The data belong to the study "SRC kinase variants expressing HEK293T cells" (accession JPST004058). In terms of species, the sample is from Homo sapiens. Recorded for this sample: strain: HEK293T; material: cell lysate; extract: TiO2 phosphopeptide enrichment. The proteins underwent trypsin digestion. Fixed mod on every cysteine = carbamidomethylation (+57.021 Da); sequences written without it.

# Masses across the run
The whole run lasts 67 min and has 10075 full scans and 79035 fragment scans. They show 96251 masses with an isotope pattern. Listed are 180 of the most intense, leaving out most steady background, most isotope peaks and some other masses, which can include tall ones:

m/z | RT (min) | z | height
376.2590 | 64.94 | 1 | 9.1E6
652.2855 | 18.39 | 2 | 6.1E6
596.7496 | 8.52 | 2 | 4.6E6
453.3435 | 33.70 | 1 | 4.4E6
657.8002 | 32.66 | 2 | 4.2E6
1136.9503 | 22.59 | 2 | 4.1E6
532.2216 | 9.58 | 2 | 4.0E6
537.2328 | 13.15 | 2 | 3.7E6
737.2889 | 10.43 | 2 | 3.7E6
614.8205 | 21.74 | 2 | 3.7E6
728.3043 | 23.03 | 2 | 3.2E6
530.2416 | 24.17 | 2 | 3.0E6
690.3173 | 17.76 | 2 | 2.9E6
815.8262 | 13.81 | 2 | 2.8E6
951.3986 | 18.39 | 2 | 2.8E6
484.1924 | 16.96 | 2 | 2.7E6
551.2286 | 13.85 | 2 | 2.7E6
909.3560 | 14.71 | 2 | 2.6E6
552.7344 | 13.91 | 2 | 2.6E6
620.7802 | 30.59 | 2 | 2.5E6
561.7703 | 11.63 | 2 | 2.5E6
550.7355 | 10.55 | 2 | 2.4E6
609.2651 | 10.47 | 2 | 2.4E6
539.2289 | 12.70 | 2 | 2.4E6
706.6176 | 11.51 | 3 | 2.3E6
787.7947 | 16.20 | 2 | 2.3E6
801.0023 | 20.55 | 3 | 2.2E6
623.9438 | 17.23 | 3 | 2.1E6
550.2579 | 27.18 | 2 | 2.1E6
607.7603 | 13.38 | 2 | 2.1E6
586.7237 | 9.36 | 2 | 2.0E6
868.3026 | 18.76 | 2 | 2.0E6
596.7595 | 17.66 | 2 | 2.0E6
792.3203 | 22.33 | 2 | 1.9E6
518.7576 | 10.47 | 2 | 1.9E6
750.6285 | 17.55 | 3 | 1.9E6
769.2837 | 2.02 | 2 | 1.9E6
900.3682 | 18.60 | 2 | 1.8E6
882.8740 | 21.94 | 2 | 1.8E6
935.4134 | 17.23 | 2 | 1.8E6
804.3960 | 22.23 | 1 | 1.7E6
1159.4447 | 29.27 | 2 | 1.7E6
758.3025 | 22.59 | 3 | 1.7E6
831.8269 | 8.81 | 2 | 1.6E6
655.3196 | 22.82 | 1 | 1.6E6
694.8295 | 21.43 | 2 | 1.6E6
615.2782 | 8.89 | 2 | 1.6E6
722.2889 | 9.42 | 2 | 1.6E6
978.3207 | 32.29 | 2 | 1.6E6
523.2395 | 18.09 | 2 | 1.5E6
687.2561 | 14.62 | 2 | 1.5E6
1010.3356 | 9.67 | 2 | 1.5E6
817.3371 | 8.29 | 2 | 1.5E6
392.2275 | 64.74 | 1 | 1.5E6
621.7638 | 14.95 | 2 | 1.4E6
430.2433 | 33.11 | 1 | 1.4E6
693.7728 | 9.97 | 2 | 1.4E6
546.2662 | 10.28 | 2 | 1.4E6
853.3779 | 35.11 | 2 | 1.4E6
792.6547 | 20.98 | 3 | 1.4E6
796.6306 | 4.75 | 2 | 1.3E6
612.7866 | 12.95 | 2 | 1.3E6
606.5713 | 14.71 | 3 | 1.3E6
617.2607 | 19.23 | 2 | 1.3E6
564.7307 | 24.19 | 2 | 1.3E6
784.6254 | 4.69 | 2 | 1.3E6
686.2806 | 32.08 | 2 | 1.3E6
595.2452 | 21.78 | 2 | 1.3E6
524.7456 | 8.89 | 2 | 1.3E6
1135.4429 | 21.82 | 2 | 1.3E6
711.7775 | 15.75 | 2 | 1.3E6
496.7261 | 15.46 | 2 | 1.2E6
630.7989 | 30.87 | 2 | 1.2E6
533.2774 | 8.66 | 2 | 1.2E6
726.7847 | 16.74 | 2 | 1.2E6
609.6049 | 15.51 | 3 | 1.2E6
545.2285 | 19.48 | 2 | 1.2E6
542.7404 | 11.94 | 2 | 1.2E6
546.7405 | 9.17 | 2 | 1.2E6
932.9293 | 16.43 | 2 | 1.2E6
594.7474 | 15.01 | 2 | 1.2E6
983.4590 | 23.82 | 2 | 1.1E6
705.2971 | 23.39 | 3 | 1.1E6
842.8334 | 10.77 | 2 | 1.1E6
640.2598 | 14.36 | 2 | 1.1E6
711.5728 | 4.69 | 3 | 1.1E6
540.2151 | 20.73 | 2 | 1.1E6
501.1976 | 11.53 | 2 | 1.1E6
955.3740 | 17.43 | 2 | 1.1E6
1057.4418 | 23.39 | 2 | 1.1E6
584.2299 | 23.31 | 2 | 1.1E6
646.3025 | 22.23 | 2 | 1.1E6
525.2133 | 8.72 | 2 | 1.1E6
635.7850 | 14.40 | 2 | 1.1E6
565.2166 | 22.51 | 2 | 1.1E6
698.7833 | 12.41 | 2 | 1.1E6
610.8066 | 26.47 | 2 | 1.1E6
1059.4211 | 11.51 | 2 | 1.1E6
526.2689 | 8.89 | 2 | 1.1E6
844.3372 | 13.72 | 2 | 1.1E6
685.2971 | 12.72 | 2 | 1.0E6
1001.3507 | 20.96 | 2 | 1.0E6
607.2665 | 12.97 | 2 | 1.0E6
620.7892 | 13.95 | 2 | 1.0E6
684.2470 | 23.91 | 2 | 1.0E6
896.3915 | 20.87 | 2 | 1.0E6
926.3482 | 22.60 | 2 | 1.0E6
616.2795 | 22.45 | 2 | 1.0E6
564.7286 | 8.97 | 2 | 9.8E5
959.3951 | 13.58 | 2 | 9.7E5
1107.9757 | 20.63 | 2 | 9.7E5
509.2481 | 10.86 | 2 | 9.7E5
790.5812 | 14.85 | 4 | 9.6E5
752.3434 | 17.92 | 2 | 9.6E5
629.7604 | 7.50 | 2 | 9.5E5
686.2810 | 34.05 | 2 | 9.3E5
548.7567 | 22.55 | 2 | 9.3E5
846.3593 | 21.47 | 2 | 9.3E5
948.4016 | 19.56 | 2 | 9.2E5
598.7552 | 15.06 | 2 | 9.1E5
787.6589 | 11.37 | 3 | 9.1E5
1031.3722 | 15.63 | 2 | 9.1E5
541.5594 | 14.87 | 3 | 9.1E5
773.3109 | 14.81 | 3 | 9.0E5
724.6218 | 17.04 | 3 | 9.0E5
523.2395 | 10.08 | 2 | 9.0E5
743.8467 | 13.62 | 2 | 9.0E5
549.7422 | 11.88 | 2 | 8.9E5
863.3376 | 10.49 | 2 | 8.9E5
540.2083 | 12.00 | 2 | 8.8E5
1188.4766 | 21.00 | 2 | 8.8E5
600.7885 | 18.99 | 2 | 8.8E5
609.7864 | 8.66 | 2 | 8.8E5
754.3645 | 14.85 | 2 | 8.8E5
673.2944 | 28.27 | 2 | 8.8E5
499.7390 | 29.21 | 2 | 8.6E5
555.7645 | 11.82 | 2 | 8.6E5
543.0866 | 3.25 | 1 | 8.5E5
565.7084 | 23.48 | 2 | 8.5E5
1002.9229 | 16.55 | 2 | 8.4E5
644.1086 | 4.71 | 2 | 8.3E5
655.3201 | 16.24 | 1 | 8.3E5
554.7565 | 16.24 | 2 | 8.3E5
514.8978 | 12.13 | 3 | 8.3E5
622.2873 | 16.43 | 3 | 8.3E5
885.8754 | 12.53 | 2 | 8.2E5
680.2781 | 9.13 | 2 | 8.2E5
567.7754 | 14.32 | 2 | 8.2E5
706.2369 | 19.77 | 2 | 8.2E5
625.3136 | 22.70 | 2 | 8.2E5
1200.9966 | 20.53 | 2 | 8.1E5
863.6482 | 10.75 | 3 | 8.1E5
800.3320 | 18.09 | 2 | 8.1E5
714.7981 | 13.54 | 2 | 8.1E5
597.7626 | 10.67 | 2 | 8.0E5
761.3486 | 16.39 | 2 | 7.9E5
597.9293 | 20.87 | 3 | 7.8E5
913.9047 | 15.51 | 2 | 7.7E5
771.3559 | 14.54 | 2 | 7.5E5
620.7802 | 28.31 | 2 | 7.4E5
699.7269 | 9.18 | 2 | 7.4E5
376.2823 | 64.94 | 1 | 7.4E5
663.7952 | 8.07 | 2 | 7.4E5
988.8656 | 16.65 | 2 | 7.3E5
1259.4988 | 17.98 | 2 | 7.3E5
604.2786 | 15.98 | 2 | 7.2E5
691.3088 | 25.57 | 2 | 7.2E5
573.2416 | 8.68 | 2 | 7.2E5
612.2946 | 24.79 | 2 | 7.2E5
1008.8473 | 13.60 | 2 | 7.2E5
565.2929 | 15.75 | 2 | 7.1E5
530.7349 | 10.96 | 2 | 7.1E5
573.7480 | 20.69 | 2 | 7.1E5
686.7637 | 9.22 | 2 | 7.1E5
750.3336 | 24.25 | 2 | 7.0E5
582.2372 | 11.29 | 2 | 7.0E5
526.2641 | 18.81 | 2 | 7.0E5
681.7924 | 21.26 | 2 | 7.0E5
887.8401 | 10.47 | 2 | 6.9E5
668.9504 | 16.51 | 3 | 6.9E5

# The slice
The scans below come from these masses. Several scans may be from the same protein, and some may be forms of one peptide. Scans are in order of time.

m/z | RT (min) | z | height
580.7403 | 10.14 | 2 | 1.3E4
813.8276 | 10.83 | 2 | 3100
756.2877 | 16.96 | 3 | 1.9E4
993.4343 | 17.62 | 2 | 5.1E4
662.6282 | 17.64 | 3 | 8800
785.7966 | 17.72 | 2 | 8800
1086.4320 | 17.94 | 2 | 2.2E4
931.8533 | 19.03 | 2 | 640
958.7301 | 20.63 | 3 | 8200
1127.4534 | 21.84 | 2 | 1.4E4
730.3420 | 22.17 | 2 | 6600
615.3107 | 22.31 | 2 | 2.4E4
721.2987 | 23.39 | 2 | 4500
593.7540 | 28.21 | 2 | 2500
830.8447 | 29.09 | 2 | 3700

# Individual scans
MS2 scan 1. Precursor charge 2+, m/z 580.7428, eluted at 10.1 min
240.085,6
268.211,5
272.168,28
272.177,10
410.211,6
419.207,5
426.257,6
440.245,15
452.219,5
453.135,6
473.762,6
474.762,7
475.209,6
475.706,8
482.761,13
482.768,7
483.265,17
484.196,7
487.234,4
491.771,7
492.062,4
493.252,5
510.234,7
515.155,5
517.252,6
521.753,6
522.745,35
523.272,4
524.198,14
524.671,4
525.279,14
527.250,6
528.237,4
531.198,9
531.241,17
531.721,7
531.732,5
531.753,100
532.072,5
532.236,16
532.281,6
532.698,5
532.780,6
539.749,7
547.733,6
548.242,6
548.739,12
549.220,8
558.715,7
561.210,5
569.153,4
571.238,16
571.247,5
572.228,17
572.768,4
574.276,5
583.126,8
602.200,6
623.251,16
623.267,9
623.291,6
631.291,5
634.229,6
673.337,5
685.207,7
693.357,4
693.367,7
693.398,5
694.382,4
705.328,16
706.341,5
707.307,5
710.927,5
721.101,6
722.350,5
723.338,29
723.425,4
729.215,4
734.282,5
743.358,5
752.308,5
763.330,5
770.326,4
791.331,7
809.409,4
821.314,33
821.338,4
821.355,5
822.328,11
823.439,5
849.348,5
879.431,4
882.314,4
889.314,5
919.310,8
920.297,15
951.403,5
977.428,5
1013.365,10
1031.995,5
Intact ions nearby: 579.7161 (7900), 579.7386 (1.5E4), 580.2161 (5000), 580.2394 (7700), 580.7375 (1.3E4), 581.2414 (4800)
Interpretation: IKS[+79.9663]EPSS[+79.9663]PR
Confidence: 0.90
Alternative assignments: IKS[+79.9663]EPS[+79.9663]SPR (0.05)
Same sequence; the site is what is uncertain.
Source protein: Zinc finger protein ZFPM2 (ZFPM2, Q8WW38)
Assignments (first sequence): 272.168 = y2 +PR | 623.251 = y5 +PSS[+79.9663] | 752.308 = y6 +E | 919.310 = y7 +S[+79.9663] | 524.198 = y8++ +K | 889.314 = b7 | 525.279 = y5-H3PO4 | 734.282 = y6-H2O | 821.314 = y7-H3PO4 | 475.209 = y8-H3PO4++ | 440.245 = b4-H3PO4 | 791.331 = b7-H3PO4 | 531.753 = p-H3PO4++ | 572.228 = p-NH3++

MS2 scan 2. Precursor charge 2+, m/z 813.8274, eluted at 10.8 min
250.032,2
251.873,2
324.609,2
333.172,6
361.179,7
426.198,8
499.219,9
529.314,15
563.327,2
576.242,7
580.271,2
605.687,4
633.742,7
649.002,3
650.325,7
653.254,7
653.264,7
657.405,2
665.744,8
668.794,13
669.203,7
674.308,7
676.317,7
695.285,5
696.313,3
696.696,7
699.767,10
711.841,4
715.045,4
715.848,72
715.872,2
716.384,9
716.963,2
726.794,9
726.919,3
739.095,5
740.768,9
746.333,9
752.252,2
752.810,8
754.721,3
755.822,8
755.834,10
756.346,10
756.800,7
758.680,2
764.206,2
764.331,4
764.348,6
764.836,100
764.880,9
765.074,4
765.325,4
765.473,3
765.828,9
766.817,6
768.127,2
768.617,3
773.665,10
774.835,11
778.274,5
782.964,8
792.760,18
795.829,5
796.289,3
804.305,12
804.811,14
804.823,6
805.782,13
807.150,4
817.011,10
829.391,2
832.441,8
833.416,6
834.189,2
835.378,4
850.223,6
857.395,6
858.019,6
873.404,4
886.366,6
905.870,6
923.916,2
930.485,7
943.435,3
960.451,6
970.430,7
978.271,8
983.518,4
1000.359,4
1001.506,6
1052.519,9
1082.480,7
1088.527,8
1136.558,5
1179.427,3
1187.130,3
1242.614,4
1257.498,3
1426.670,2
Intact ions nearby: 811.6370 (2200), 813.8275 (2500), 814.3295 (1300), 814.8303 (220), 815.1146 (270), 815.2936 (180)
Interpretation: SSSVS[+79.9663]SSAASS[+79.9663]PERK
Confidence: 0.65
Alternative assignments: SSS[+79.9663]VSSSAASS[+79.9663]PERK (0.15); S[+79.9663]SSVSSSAASS[+79.9663]PERK (0.05); SSSVSSSAAS[+79.9663]S[+79.9663]PERK (0.05)
Same sequence; the site is what is uncertain.
Source protein: PH-interacting protein (PHIP, Q8WWQ0)
Assignments (first sequence): 529.314 = y4 | 696.313 = y5 +S[+79.9663] | 633.742 = y11++ | 726.794 = y13++ +SV | 361.179 = b4 | 740.768 = b14++ | 765.325 = y6-H2O | 1001.506 = y10-H3PO4 | 746.333 = b9-H3PO4 | 1000.359 = b11-H3PO4 | 764.836 = p-H3PO4++ | 804.823 = p-H2O++

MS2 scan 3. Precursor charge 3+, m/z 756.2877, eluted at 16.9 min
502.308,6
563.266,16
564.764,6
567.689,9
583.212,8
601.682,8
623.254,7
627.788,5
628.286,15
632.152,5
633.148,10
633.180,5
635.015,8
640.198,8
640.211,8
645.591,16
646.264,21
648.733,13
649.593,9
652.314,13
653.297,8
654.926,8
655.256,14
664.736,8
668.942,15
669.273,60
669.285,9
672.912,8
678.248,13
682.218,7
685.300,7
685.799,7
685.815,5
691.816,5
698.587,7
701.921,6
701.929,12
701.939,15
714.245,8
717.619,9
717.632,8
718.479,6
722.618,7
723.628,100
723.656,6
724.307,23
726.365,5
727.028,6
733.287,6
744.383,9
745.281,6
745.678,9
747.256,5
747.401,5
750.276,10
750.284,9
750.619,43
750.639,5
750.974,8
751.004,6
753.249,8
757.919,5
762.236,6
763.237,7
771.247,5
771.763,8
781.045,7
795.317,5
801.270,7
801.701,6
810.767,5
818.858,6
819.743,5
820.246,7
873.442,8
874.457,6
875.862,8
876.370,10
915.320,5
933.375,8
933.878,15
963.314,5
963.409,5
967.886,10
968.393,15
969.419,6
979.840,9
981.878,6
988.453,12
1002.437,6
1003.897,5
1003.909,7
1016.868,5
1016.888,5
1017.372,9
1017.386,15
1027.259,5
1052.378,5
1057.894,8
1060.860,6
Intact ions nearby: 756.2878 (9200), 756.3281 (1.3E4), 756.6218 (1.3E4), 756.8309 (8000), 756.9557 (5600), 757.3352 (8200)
Interpretation: unidentified

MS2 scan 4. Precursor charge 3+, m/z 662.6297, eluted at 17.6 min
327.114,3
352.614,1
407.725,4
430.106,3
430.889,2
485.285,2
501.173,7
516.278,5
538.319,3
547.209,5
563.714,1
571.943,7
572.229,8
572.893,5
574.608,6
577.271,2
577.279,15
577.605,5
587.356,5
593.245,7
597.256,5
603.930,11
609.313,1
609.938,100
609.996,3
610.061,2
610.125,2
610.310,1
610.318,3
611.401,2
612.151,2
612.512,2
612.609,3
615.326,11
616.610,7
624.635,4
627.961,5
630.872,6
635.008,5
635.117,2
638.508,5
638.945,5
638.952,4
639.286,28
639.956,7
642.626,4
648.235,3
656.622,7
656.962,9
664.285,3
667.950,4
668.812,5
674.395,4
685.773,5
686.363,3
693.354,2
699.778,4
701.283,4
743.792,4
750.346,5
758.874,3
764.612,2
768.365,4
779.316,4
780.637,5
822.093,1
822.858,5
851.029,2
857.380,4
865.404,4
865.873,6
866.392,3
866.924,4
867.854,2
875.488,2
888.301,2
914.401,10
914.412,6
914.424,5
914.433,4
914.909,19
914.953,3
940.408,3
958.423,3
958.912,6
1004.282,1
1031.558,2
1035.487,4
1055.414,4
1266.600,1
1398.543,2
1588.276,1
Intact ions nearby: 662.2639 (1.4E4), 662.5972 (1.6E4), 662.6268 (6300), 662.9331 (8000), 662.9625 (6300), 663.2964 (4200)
Interpretation: ASPSCSS[+79.9663]PTRDSSGVPVSK
Confidence: 0.60
Alternative assignments: ASPSCS[+79.9663]SPTRDSSGVPVSK (0.25)
Same sequence; the site is what is uncertain.
Source protein: NOP protein chaperone 1 (NOPCHAP1, Q8N5I9)
Assignments (first sequence): 1031.558 = y10 | 516.278 = y10++ | 615.326 = y12++ +PT | 865.873 = y16++ | 914.401 = y17++ +P | 609.938 = y17+++ | 638.945 = y18+++ +S | 693.354 = y14-H3PO4++ | 865.404 = y17-H3PO4++ | 547.209 = b10-H2O++ | 648.235 = b12-H2O++ | 867.854 = b17-H2O++ | 656.622 = p-H2O+++ | 656.962 = p-H2O+++ iso1

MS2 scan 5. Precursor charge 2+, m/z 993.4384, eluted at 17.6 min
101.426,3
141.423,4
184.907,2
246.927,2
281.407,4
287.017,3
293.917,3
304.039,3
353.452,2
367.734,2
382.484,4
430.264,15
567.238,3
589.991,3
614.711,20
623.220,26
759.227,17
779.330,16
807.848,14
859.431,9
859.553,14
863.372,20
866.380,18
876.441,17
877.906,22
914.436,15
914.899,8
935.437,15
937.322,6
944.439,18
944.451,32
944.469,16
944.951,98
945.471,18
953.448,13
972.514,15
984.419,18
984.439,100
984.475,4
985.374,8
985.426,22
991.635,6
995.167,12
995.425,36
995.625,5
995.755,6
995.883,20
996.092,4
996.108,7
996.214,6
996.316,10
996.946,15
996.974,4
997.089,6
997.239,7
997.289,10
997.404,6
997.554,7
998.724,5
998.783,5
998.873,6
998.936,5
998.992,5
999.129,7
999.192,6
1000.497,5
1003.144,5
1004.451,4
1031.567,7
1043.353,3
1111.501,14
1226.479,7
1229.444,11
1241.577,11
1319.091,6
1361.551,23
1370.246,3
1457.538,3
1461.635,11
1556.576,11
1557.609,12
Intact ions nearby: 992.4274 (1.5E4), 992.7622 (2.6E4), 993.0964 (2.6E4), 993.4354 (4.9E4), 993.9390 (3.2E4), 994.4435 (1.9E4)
Interpretation: ASPSCSSPTRDS[+79.9663]SGVPVSK
Confidence: 0.15
Alternative assignments: ASPSCSS[+79.9663]PTRDSSGVPVSK (0.10); ASPSCS[+79.9663]SPTRDSSGVPVSK (0.10); AS[+79.9663]PSCSSPTRDSSGVPVSK (0.10)
Same sequence; the site is what is uncertain.
Source protein: NOP protein chaperone 1 (NOPCHAP1, Q8N5I9), if the peptide is right
Assignments (first sequence): 430.264 = y4 | 1111.501 = y10 | 1457.538 = b14 | 1556.576 = b15 +V | 944.451 = p-H3PO4++ | 984.439 = p-H2O++

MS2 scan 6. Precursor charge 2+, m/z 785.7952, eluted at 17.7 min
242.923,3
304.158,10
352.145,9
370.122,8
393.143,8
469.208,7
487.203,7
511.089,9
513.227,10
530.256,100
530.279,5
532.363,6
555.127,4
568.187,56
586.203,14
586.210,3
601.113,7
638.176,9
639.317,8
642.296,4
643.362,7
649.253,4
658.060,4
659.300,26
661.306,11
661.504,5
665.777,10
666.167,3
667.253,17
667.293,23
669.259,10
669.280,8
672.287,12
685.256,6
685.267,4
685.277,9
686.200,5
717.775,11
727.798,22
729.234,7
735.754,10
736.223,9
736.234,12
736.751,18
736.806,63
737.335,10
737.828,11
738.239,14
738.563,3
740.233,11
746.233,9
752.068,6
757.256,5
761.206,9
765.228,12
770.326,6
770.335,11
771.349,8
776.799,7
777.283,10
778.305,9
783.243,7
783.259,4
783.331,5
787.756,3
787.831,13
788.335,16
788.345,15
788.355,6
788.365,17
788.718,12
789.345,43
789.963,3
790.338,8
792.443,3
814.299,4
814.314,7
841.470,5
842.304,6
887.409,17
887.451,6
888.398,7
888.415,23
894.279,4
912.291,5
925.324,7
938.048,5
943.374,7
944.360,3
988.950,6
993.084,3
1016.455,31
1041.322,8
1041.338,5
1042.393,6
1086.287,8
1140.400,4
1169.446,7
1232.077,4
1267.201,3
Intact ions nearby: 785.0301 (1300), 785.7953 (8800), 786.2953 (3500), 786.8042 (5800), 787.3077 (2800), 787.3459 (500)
Interpretation: ES[+79.9663]EEEVEEPEER
Confidence: 0.99
Alternative assignments: none found
Source protein: Ras GTPase-activating protein-binding protein 1 (G3BP1, Q13283)
Assignments: 304.158 = y2 +ER | 530.256 = y4 +PE | 659.300 = y5 +E | 788.345 = y6 +E | 887.409 = y7 +V | 1016.455 = y8 +E | 555.127 = b4 | 783.243 = b6 +EV | 912.291 = b7 +E | 1041.322 = b8 +E | 513.227 = y4-NH3 | 770.335 = y6-H2O | 672.287 = y11-H3PO4++ | 586.203 = b5-H3PO4 | 666.167 = b5-H2O | 685.267 = b6-H3PO4 | 765.228 = b6-H2O | 814.314 = b7-H3PO4 | 894.279 = b7-H2O | 1169.446 = b10-H3PO4 | 736.806 = p-H3PO4++ | 776.799 = p-H2O++ | 777.283 = p-NH3++ | 487.203 = EEEV internal

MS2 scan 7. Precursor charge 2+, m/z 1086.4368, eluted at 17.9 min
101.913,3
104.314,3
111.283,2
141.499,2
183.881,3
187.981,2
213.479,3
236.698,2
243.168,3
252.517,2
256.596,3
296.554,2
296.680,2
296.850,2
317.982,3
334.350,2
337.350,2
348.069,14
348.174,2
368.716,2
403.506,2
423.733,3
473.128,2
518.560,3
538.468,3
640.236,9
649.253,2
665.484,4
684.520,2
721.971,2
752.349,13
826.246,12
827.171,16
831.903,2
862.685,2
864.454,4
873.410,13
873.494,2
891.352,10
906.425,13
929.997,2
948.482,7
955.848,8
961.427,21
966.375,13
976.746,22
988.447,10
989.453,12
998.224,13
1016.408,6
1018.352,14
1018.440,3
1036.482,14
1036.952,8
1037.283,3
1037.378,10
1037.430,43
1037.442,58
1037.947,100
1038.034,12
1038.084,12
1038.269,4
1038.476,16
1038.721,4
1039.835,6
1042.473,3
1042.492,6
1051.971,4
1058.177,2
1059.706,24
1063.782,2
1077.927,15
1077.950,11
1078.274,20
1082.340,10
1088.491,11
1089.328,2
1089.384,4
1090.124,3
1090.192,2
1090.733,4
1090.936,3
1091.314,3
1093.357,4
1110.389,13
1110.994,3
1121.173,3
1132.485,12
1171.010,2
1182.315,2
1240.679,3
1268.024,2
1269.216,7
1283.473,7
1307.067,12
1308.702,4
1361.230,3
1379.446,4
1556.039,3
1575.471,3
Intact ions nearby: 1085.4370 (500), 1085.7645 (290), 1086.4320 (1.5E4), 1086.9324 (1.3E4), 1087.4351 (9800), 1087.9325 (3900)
Interpretation: unassigned

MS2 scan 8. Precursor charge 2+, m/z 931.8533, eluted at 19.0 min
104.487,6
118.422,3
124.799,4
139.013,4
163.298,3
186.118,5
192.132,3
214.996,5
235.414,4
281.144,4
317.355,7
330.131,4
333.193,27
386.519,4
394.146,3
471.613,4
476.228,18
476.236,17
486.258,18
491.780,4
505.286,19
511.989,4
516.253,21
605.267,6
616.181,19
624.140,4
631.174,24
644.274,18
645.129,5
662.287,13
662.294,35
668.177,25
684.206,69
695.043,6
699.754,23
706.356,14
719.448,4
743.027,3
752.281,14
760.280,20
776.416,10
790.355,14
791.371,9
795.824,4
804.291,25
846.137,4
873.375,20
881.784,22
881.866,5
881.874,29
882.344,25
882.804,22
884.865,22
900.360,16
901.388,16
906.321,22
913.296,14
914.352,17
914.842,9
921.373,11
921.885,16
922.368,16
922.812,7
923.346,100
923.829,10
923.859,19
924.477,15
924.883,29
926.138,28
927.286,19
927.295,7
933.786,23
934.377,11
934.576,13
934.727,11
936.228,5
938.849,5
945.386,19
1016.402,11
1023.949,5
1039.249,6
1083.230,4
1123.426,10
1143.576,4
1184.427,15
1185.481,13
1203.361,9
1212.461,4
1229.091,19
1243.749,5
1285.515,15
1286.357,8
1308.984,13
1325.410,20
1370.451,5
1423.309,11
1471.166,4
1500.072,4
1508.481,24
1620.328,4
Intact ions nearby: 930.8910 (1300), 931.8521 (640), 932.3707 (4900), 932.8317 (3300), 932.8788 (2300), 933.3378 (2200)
Interpretation: QQSNY[+79.9663]QDEQGEDWR
Confidence: 0.80
Alternative assignments: QQS[+79.9663]NYQDEQGEDWR (0.10)
Same sequence; the site is what is uncertain.
Source protein: Centrosomal protein of 128 kDa (CEP128, Q6ZU80)
Assignments (first sequence): 476.228 = y3 +DWR | 605.267 = y4 +E | 662.287 = y5 +G | 790.355 = y6 +Q | 760.280 = y11++ | 644.274 = y5-H2O | 901.388 = y7-H2O | 1016.402 = y8-H2O | 684.206 = b5-NH3 | 927.286 = b7-NH3 | 1370.451 = b11-NH3 | 923.346 = p-NH3++

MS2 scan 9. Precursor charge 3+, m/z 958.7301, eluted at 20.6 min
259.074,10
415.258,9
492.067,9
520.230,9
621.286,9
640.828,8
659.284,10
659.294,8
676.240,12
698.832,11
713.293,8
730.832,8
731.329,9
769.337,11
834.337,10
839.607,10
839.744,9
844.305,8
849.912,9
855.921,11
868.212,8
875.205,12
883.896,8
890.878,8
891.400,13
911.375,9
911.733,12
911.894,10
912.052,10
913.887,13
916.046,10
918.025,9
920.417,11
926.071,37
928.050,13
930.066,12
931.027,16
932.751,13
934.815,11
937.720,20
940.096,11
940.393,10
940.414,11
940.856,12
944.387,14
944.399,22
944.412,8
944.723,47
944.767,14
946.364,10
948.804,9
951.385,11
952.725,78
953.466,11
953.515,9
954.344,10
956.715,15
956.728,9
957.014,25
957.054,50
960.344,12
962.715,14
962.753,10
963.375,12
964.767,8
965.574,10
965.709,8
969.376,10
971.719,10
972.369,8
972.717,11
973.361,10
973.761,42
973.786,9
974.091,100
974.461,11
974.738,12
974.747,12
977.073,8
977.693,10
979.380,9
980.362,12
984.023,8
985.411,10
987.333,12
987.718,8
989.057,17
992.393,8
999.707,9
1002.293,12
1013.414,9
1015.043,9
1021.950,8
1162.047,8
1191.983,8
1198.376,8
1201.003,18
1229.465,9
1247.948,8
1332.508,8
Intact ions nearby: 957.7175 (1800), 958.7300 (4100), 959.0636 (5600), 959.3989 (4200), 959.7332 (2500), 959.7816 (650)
Interpretation: WQM[+15.9949]NPYDRGSAFAIGSDGLCCQS[+79.9663]R via the M+2 peak
Confidence: 0.25
Alternative assignments: none found
Source protein: ATP-dependent RNA helicase DDX1 (DDX1, Q92499), if the peptide is right
Assignments: 960.344 = y7 | 1332.508 = y11 | 951.385 = b7 | 985.411 = b18++ | 890.878 = b16-NH3++

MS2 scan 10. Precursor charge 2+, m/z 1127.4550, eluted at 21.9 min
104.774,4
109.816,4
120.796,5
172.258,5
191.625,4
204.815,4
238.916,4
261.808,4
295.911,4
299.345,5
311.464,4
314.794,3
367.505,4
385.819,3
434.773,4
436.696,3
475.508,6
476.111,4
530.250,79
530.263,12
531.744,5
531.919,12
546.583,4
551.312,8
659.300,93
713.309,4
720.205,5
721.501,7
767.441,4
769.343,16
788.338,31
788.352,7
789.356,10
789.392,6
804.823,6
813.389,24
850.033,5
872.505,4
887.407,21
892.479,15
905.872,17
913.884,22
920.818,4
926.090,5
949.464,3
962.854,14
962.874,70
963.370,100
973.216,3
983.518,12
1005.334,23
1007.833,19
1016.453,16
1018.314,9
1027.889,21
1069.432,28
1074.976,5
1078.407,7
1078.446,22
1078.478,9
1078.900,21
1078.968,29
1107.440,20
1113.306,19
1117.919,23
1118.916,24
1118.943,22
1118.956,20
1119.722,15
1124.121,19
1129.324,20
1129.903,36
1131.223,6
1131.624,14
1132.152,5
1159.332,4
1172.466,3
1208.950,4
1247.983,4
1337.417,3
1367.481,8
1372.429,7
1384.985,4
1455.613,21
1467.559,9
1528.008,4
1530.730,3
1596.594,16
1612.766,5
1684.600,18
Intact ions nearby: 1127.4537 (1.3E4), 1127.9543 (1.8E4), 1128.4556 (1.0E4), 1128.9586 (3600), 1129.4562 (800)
Interpretation: VTEPQEES[+79.9663]EEEVEEPEER
Confidence: 0.45
Alternative assignments: none found
Source protein: Ras GTPase-activating protein-binding protein 1 (G3BP1, Q13283), if the peptide is right
Assignments: 530.263 = y4 | 659.300 = y5 +E | 788.338 = y6 +E | 887.407 = y7 +V | 1016.453 = y8 +E | 962.874 = y15++ | 1367.481 = b11 | 913.884 = y15-H3PO4++ | 1078.446 = p-H3PO4++ | 1118.943 = p-NH3++ | 963.370 = y15++ iso1

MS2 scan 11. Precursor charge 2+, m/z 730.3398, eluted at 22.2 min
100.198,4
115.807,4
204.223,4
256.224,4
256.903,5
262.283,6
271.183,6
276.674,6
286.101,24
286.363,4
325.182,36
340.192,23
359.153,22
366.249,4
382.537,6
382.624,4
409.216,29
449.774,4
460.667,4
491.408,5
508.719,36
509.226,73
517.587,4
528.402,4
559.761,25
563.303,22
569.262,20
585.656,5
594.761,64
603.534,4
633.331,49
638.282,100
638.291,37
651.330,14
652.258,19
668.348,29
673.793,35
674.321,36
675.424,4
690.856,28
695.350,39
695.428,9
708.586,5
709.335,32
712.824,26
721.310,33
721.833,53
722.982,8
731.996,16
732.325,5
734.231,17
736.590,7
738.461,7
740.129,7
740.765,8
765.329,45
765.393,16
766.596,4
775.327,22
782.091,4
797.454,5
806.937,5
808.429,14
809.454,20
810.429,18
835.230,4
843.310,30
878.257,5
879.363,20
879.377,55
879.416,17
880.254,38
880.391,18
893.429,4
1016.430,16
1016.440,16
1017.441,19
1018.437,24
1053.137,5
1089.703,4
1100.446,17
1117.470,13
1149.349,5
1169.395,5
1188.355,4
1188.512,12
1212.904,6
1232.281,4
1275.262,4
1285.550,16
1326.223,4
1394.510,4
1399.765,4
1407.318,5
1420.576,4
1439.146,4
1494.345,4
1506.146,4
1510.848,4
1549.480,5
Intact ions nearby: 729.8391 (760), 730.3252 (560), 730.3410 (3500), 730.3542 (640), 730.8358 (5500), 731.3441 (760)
Interpretation: IASATHNIY[+79.9663]AYR
Confidence: 0.95
Alternative assignments: none found
Source protein: Protein IMPACT (IMPACT, Q9P2X3)
Assignments: 409.216 = y3 +AYR | 652.258 = y4 +Y[+79.9663] | 765.329 = y5 +I | 879.377 = y6 +N | 1016.430 = y7 +H | 508.719 = y7++ | 1117.470 = y8 +T | 1188.512 = y9 +A | 594.761 = y9++ | 638.282 = y10++ +S | 673.793 = y11++ +A | 695.350 = b7 | 808.429 = b8 +I | 1285.550 = b11 +Y[+79.9663]AY | 1100.446 = y8-NH3 | 325.182 = b4-H2O | 563.303 = b6-H2O | 721.833 = p-NH3++ | 1017.441 = y7 iso1

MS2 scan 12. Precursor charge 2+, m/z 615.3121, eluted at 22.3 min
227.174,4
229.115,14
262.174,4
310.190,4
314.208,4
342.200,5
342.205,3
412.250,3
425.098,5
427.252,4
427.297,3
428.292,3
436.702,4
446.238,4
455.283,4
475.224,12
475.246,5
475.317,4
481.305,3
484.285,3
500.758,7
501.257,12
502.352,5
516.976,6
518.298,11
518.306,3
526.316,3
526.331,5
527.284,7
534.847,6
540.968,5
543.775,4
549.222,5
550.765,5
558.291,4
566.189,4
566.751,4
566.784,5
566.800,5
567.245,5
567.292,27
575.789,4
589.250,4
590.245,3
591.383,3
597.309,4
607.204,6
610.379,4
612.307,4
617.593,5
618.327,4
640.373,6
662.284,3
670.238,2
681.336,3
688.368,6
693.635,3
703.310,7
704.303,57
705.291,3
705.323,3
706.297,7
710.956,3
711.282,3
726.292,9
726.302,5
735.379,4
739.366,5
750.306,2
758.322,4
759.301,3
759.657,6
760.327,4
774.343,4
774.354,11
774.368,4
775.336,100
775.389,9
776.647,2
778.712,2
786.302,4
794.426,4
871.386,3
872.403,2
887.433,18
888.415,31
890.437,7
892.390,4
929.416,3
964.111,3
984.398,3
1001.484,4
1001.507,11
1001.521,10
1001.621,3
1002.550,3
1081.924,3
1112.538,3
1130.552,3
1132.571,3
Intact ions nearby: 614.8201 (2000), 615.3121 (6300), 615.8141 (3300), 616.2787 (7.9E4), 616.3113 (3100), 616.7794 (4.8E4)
Interpretation: VEAQVY[+79.9663]ILSK
Confidence: 0.55
Alternative assignments: VEAQVYILS[+79.9663]K (0.30)
Same sequence; the site is what is uncertain.
Source protein: Elongation factor Tu, mitochondrial (TUFM, P49411)
Assignments (first sequence): 1001.507 = y8 | 501.257 = y8++ | 1130.552 = y9 +E | 229.115 = b2 +VE | 527.284 = b5 +AQV | 1112.538 = y9-H2O
Likely interfering peptide: VEIIANDQGNR, 2+, precursor 614.82. Ions: 342.205 = b3 | 455.283 = b4 | 703.310 = y6 | 774.354 = y7 | 887.433 = y8

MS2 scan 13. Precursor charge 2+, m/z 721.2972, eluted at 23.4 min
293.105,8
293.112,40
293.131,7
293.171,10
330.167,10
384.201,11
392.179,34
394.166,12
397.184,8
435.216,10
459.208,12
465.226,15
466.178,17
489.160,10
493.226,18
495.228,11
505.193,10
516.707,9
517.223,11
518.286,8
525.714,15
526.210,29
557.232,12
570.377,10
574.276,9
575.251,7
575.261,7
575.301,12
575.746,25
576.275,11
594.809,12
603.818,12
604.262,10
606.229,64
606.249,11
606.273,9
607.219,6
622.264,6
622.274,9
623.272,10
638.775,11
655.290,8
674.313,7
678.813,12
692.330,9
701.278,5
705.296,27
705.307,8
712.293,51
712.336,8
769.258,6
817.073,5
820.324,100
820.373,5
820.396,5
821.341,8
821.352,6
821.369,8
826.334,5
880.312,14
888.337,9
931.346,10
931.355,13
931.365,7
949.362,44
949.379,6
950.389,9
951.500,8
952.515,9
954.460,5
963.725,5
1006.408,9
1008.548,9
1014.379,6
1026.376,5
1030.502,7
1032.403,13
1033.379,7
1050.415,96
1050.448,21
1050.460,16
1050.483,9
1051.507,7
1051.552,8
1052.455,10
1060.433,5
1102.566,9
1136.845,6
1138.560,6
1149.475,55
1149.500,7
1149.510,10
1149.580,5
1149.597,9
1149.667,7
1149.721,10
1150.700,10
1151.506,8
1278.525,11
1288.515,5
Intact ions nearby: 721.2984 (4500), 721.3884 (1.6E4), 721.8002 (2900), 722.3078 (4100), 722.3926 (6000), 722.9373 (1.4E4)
Interpretation: YEVTEDVY[+79.9663]TSR
Confidence: 0.99
Alternative assignments: none found
Source protein: DCC-interacting protein 13-alpha (APPL1, Q9UKG1)
Assignments: 606.229 = y4 | 705.296 = y5 +V | 820.324 = y6 +D | 949.362 = y7 +E | 1050.415 = y8 +T | 525.714 = y8++ | 1149.475 = y9 +V | 575.251 = y9++ | 1278.525 = y10 +E | 293.112 = b2 +YE | 392.179 = b3 +V | 493.226 = b4 +T | 622.274 = b5 +E | 931.355 = y7-H2O | 466.178 = y7-H2O++ | 1032.403 = y8-H2O | 1033.379 = y8-NH3 | 516.707 = y8-H2O++ | 604.262 = b5-H2O | 712.293 = p-H2O++ | 330.167 = EVT internal | 459.208 = EVTE internal

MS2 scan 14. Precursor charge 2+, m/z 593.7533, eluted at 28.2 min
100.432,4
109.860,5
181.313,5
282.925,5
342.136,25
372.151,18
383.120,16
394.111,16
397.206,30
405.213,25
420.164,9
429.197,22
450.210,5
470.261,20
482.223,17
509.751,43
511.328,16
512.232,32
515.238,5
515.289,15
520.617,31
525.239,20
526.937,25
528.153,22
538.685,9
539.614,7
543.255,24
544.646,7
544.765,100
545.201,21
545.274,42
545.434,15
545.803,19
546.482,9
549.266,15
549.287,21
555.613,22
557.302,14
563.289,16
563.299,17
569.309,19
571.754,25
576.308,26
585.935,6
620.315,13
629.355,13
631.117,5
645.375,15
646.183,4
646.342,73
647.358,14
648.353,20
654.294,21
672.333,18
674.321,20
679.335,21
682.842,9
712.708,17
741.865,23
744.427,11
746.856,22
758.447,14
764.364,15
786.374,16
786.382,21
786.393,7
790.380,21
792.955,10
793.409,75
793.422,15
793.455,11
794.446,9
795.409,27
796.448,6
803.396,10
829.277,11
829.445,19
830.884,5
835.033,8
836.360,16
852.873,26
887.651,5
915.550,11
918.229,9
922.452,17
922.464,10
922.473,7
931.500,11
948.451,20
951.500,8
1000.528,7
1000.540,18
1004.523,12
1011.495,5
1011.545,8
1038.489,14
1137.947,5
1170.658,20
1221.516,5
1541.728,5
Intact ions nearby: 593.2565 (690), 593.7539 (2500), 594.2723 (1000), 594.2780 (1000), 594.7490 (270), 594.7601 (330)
Interpretation: S[+79.9663]PEFPSVSEK
Confidence: 0.30
Alternative assignments: none found
Source protein: Zinc finger protein ZFPM2 (ZFPM2, Q8WW38), if the peptide is right
Assignments: 549.287 = y5 | 646.342 = y6 +P | 793.409 = y7 +F | 397.206 = y7++ | 922.452 = y8 +E | 544.765 = p-H3PO4++

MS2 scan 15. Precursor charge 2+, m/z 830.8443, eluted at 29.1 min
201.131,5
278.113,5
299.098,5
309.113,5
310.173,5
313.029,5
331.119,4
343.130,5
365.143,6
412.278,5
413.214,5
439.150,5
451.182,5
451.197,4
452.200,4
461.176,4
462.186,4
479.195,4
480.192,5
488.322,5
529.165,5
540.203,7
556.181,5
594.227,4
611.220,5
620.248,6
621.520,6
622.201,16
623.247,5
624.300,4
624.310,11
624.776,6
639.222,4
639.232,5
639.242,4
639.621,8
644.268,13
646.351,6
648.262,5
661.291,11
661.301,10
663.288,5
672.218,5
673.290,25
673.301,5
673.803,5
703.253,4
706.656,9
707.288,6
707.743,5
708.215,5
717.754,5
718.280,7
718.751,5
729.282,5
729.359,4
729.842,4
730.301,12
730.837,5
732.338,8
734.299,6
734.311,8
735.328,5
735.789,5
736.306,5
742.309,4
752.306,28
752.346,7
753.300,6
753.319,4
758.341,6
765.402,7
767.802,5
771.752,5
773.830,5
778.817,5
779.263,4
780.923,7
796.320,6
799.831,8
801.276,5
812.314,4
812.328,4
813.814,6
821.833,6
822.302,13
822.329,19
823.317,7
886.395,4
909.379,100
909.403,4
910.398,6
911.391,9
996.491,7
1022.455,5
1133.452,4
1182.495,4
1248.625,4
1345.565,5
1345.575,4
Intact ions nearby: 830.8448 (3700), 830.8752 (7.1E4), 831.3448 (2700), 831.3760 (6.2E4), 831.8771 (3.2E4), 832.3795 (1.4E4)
Interpretation: NSNYCLPSYTAY[+79.9663]K
Confidence: 0.60
Alternative assignments: NSNYCLPSY[+79.9663]TAYK (0.40)
Same sequence; the site is what is uncertain.
Source protein: Ubiquitin carboxyl-terminal hydrolase 15 (USP15, Q9Y4E8)
Assignments (first sequence): 461.176 = y3 +AY[+79.9663]K | 812.328 = y6 +SYT | 909.379 = y7 +P | 1022.455 = y8 +L | 1182.495 = y9 +C | 1345.565 = y10 +Y | 673.290 = y10++ | 730.301 = y11++ +N | 773.830 = y12++ +S | 479.195 = b4 | 639.222 = b5 +C | 752.306 = b6 +L | 707.288 = y5-H2O | 299.098 = b3-NH3 | 622.201 = b5-NH3 | 734.299 = b6-H2O | 451.197 = a4 | 821.833 = p-H2O++ | 822.329 = p-NH3++

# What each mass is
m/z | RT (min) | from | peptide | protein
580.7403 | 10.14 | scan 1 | IKS[+79.9663]EPSS[+79.9663]PR (site uncertain) | ZFPM2
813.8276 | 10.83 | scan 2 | SSSVS[+79.9663]SSAASS[+79.9663]PERK (site uncertain) | PHIP
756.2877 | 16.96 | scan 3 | unknown | -
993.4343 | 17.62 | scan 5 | ASPSCSSPTRDS[+79.9663]SGVPVSK (only a guess) | NOPCHAP1, if the peptide is right
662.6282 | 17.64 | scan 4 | ASPSCSS[+79.9663]PTRDSSGVPVSK (site uncertain) | NOPCHAP1
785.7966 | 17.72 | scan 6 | ES[+79.9663]EEEVEEPEER | G3BP1
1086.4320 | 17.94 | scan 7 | unknown | -
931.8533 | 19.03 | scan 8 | QQSNY[+79.9663]QDEQGEDWR (site uncertain) | CEP128
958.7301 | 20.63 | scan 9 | WQM[+15.9949]NPYDRGSAFAIGSDGLCCQS[+79.9663]R via the M+2 peak (only a guess) | DDX1, if the peptide is right
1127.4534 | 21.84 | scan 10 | VTEPQEES[+79.9663]EEEVEEPEER (only a guess) | G3BP1, if the peptide is right
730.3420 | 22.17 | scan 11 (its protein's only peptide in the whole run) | IASATHNIY[+79.9663]AYR | IMPACT (rests on one peptide)
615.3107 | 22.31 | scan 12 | VEAQVY[+79.9663]ILSK (site uncertain) | TUFM
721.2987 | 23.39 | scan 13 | YEVTEDVY[+79.9663]TSR | APPL1
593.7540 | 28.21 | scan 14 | S[+79.9663]PEFPSVSEK (only a guess) | ZFPM2, if the peptide is right
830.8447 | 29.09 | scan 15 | NSNYCLPSYTAY[+79.9663]K (site uncertain) | USP15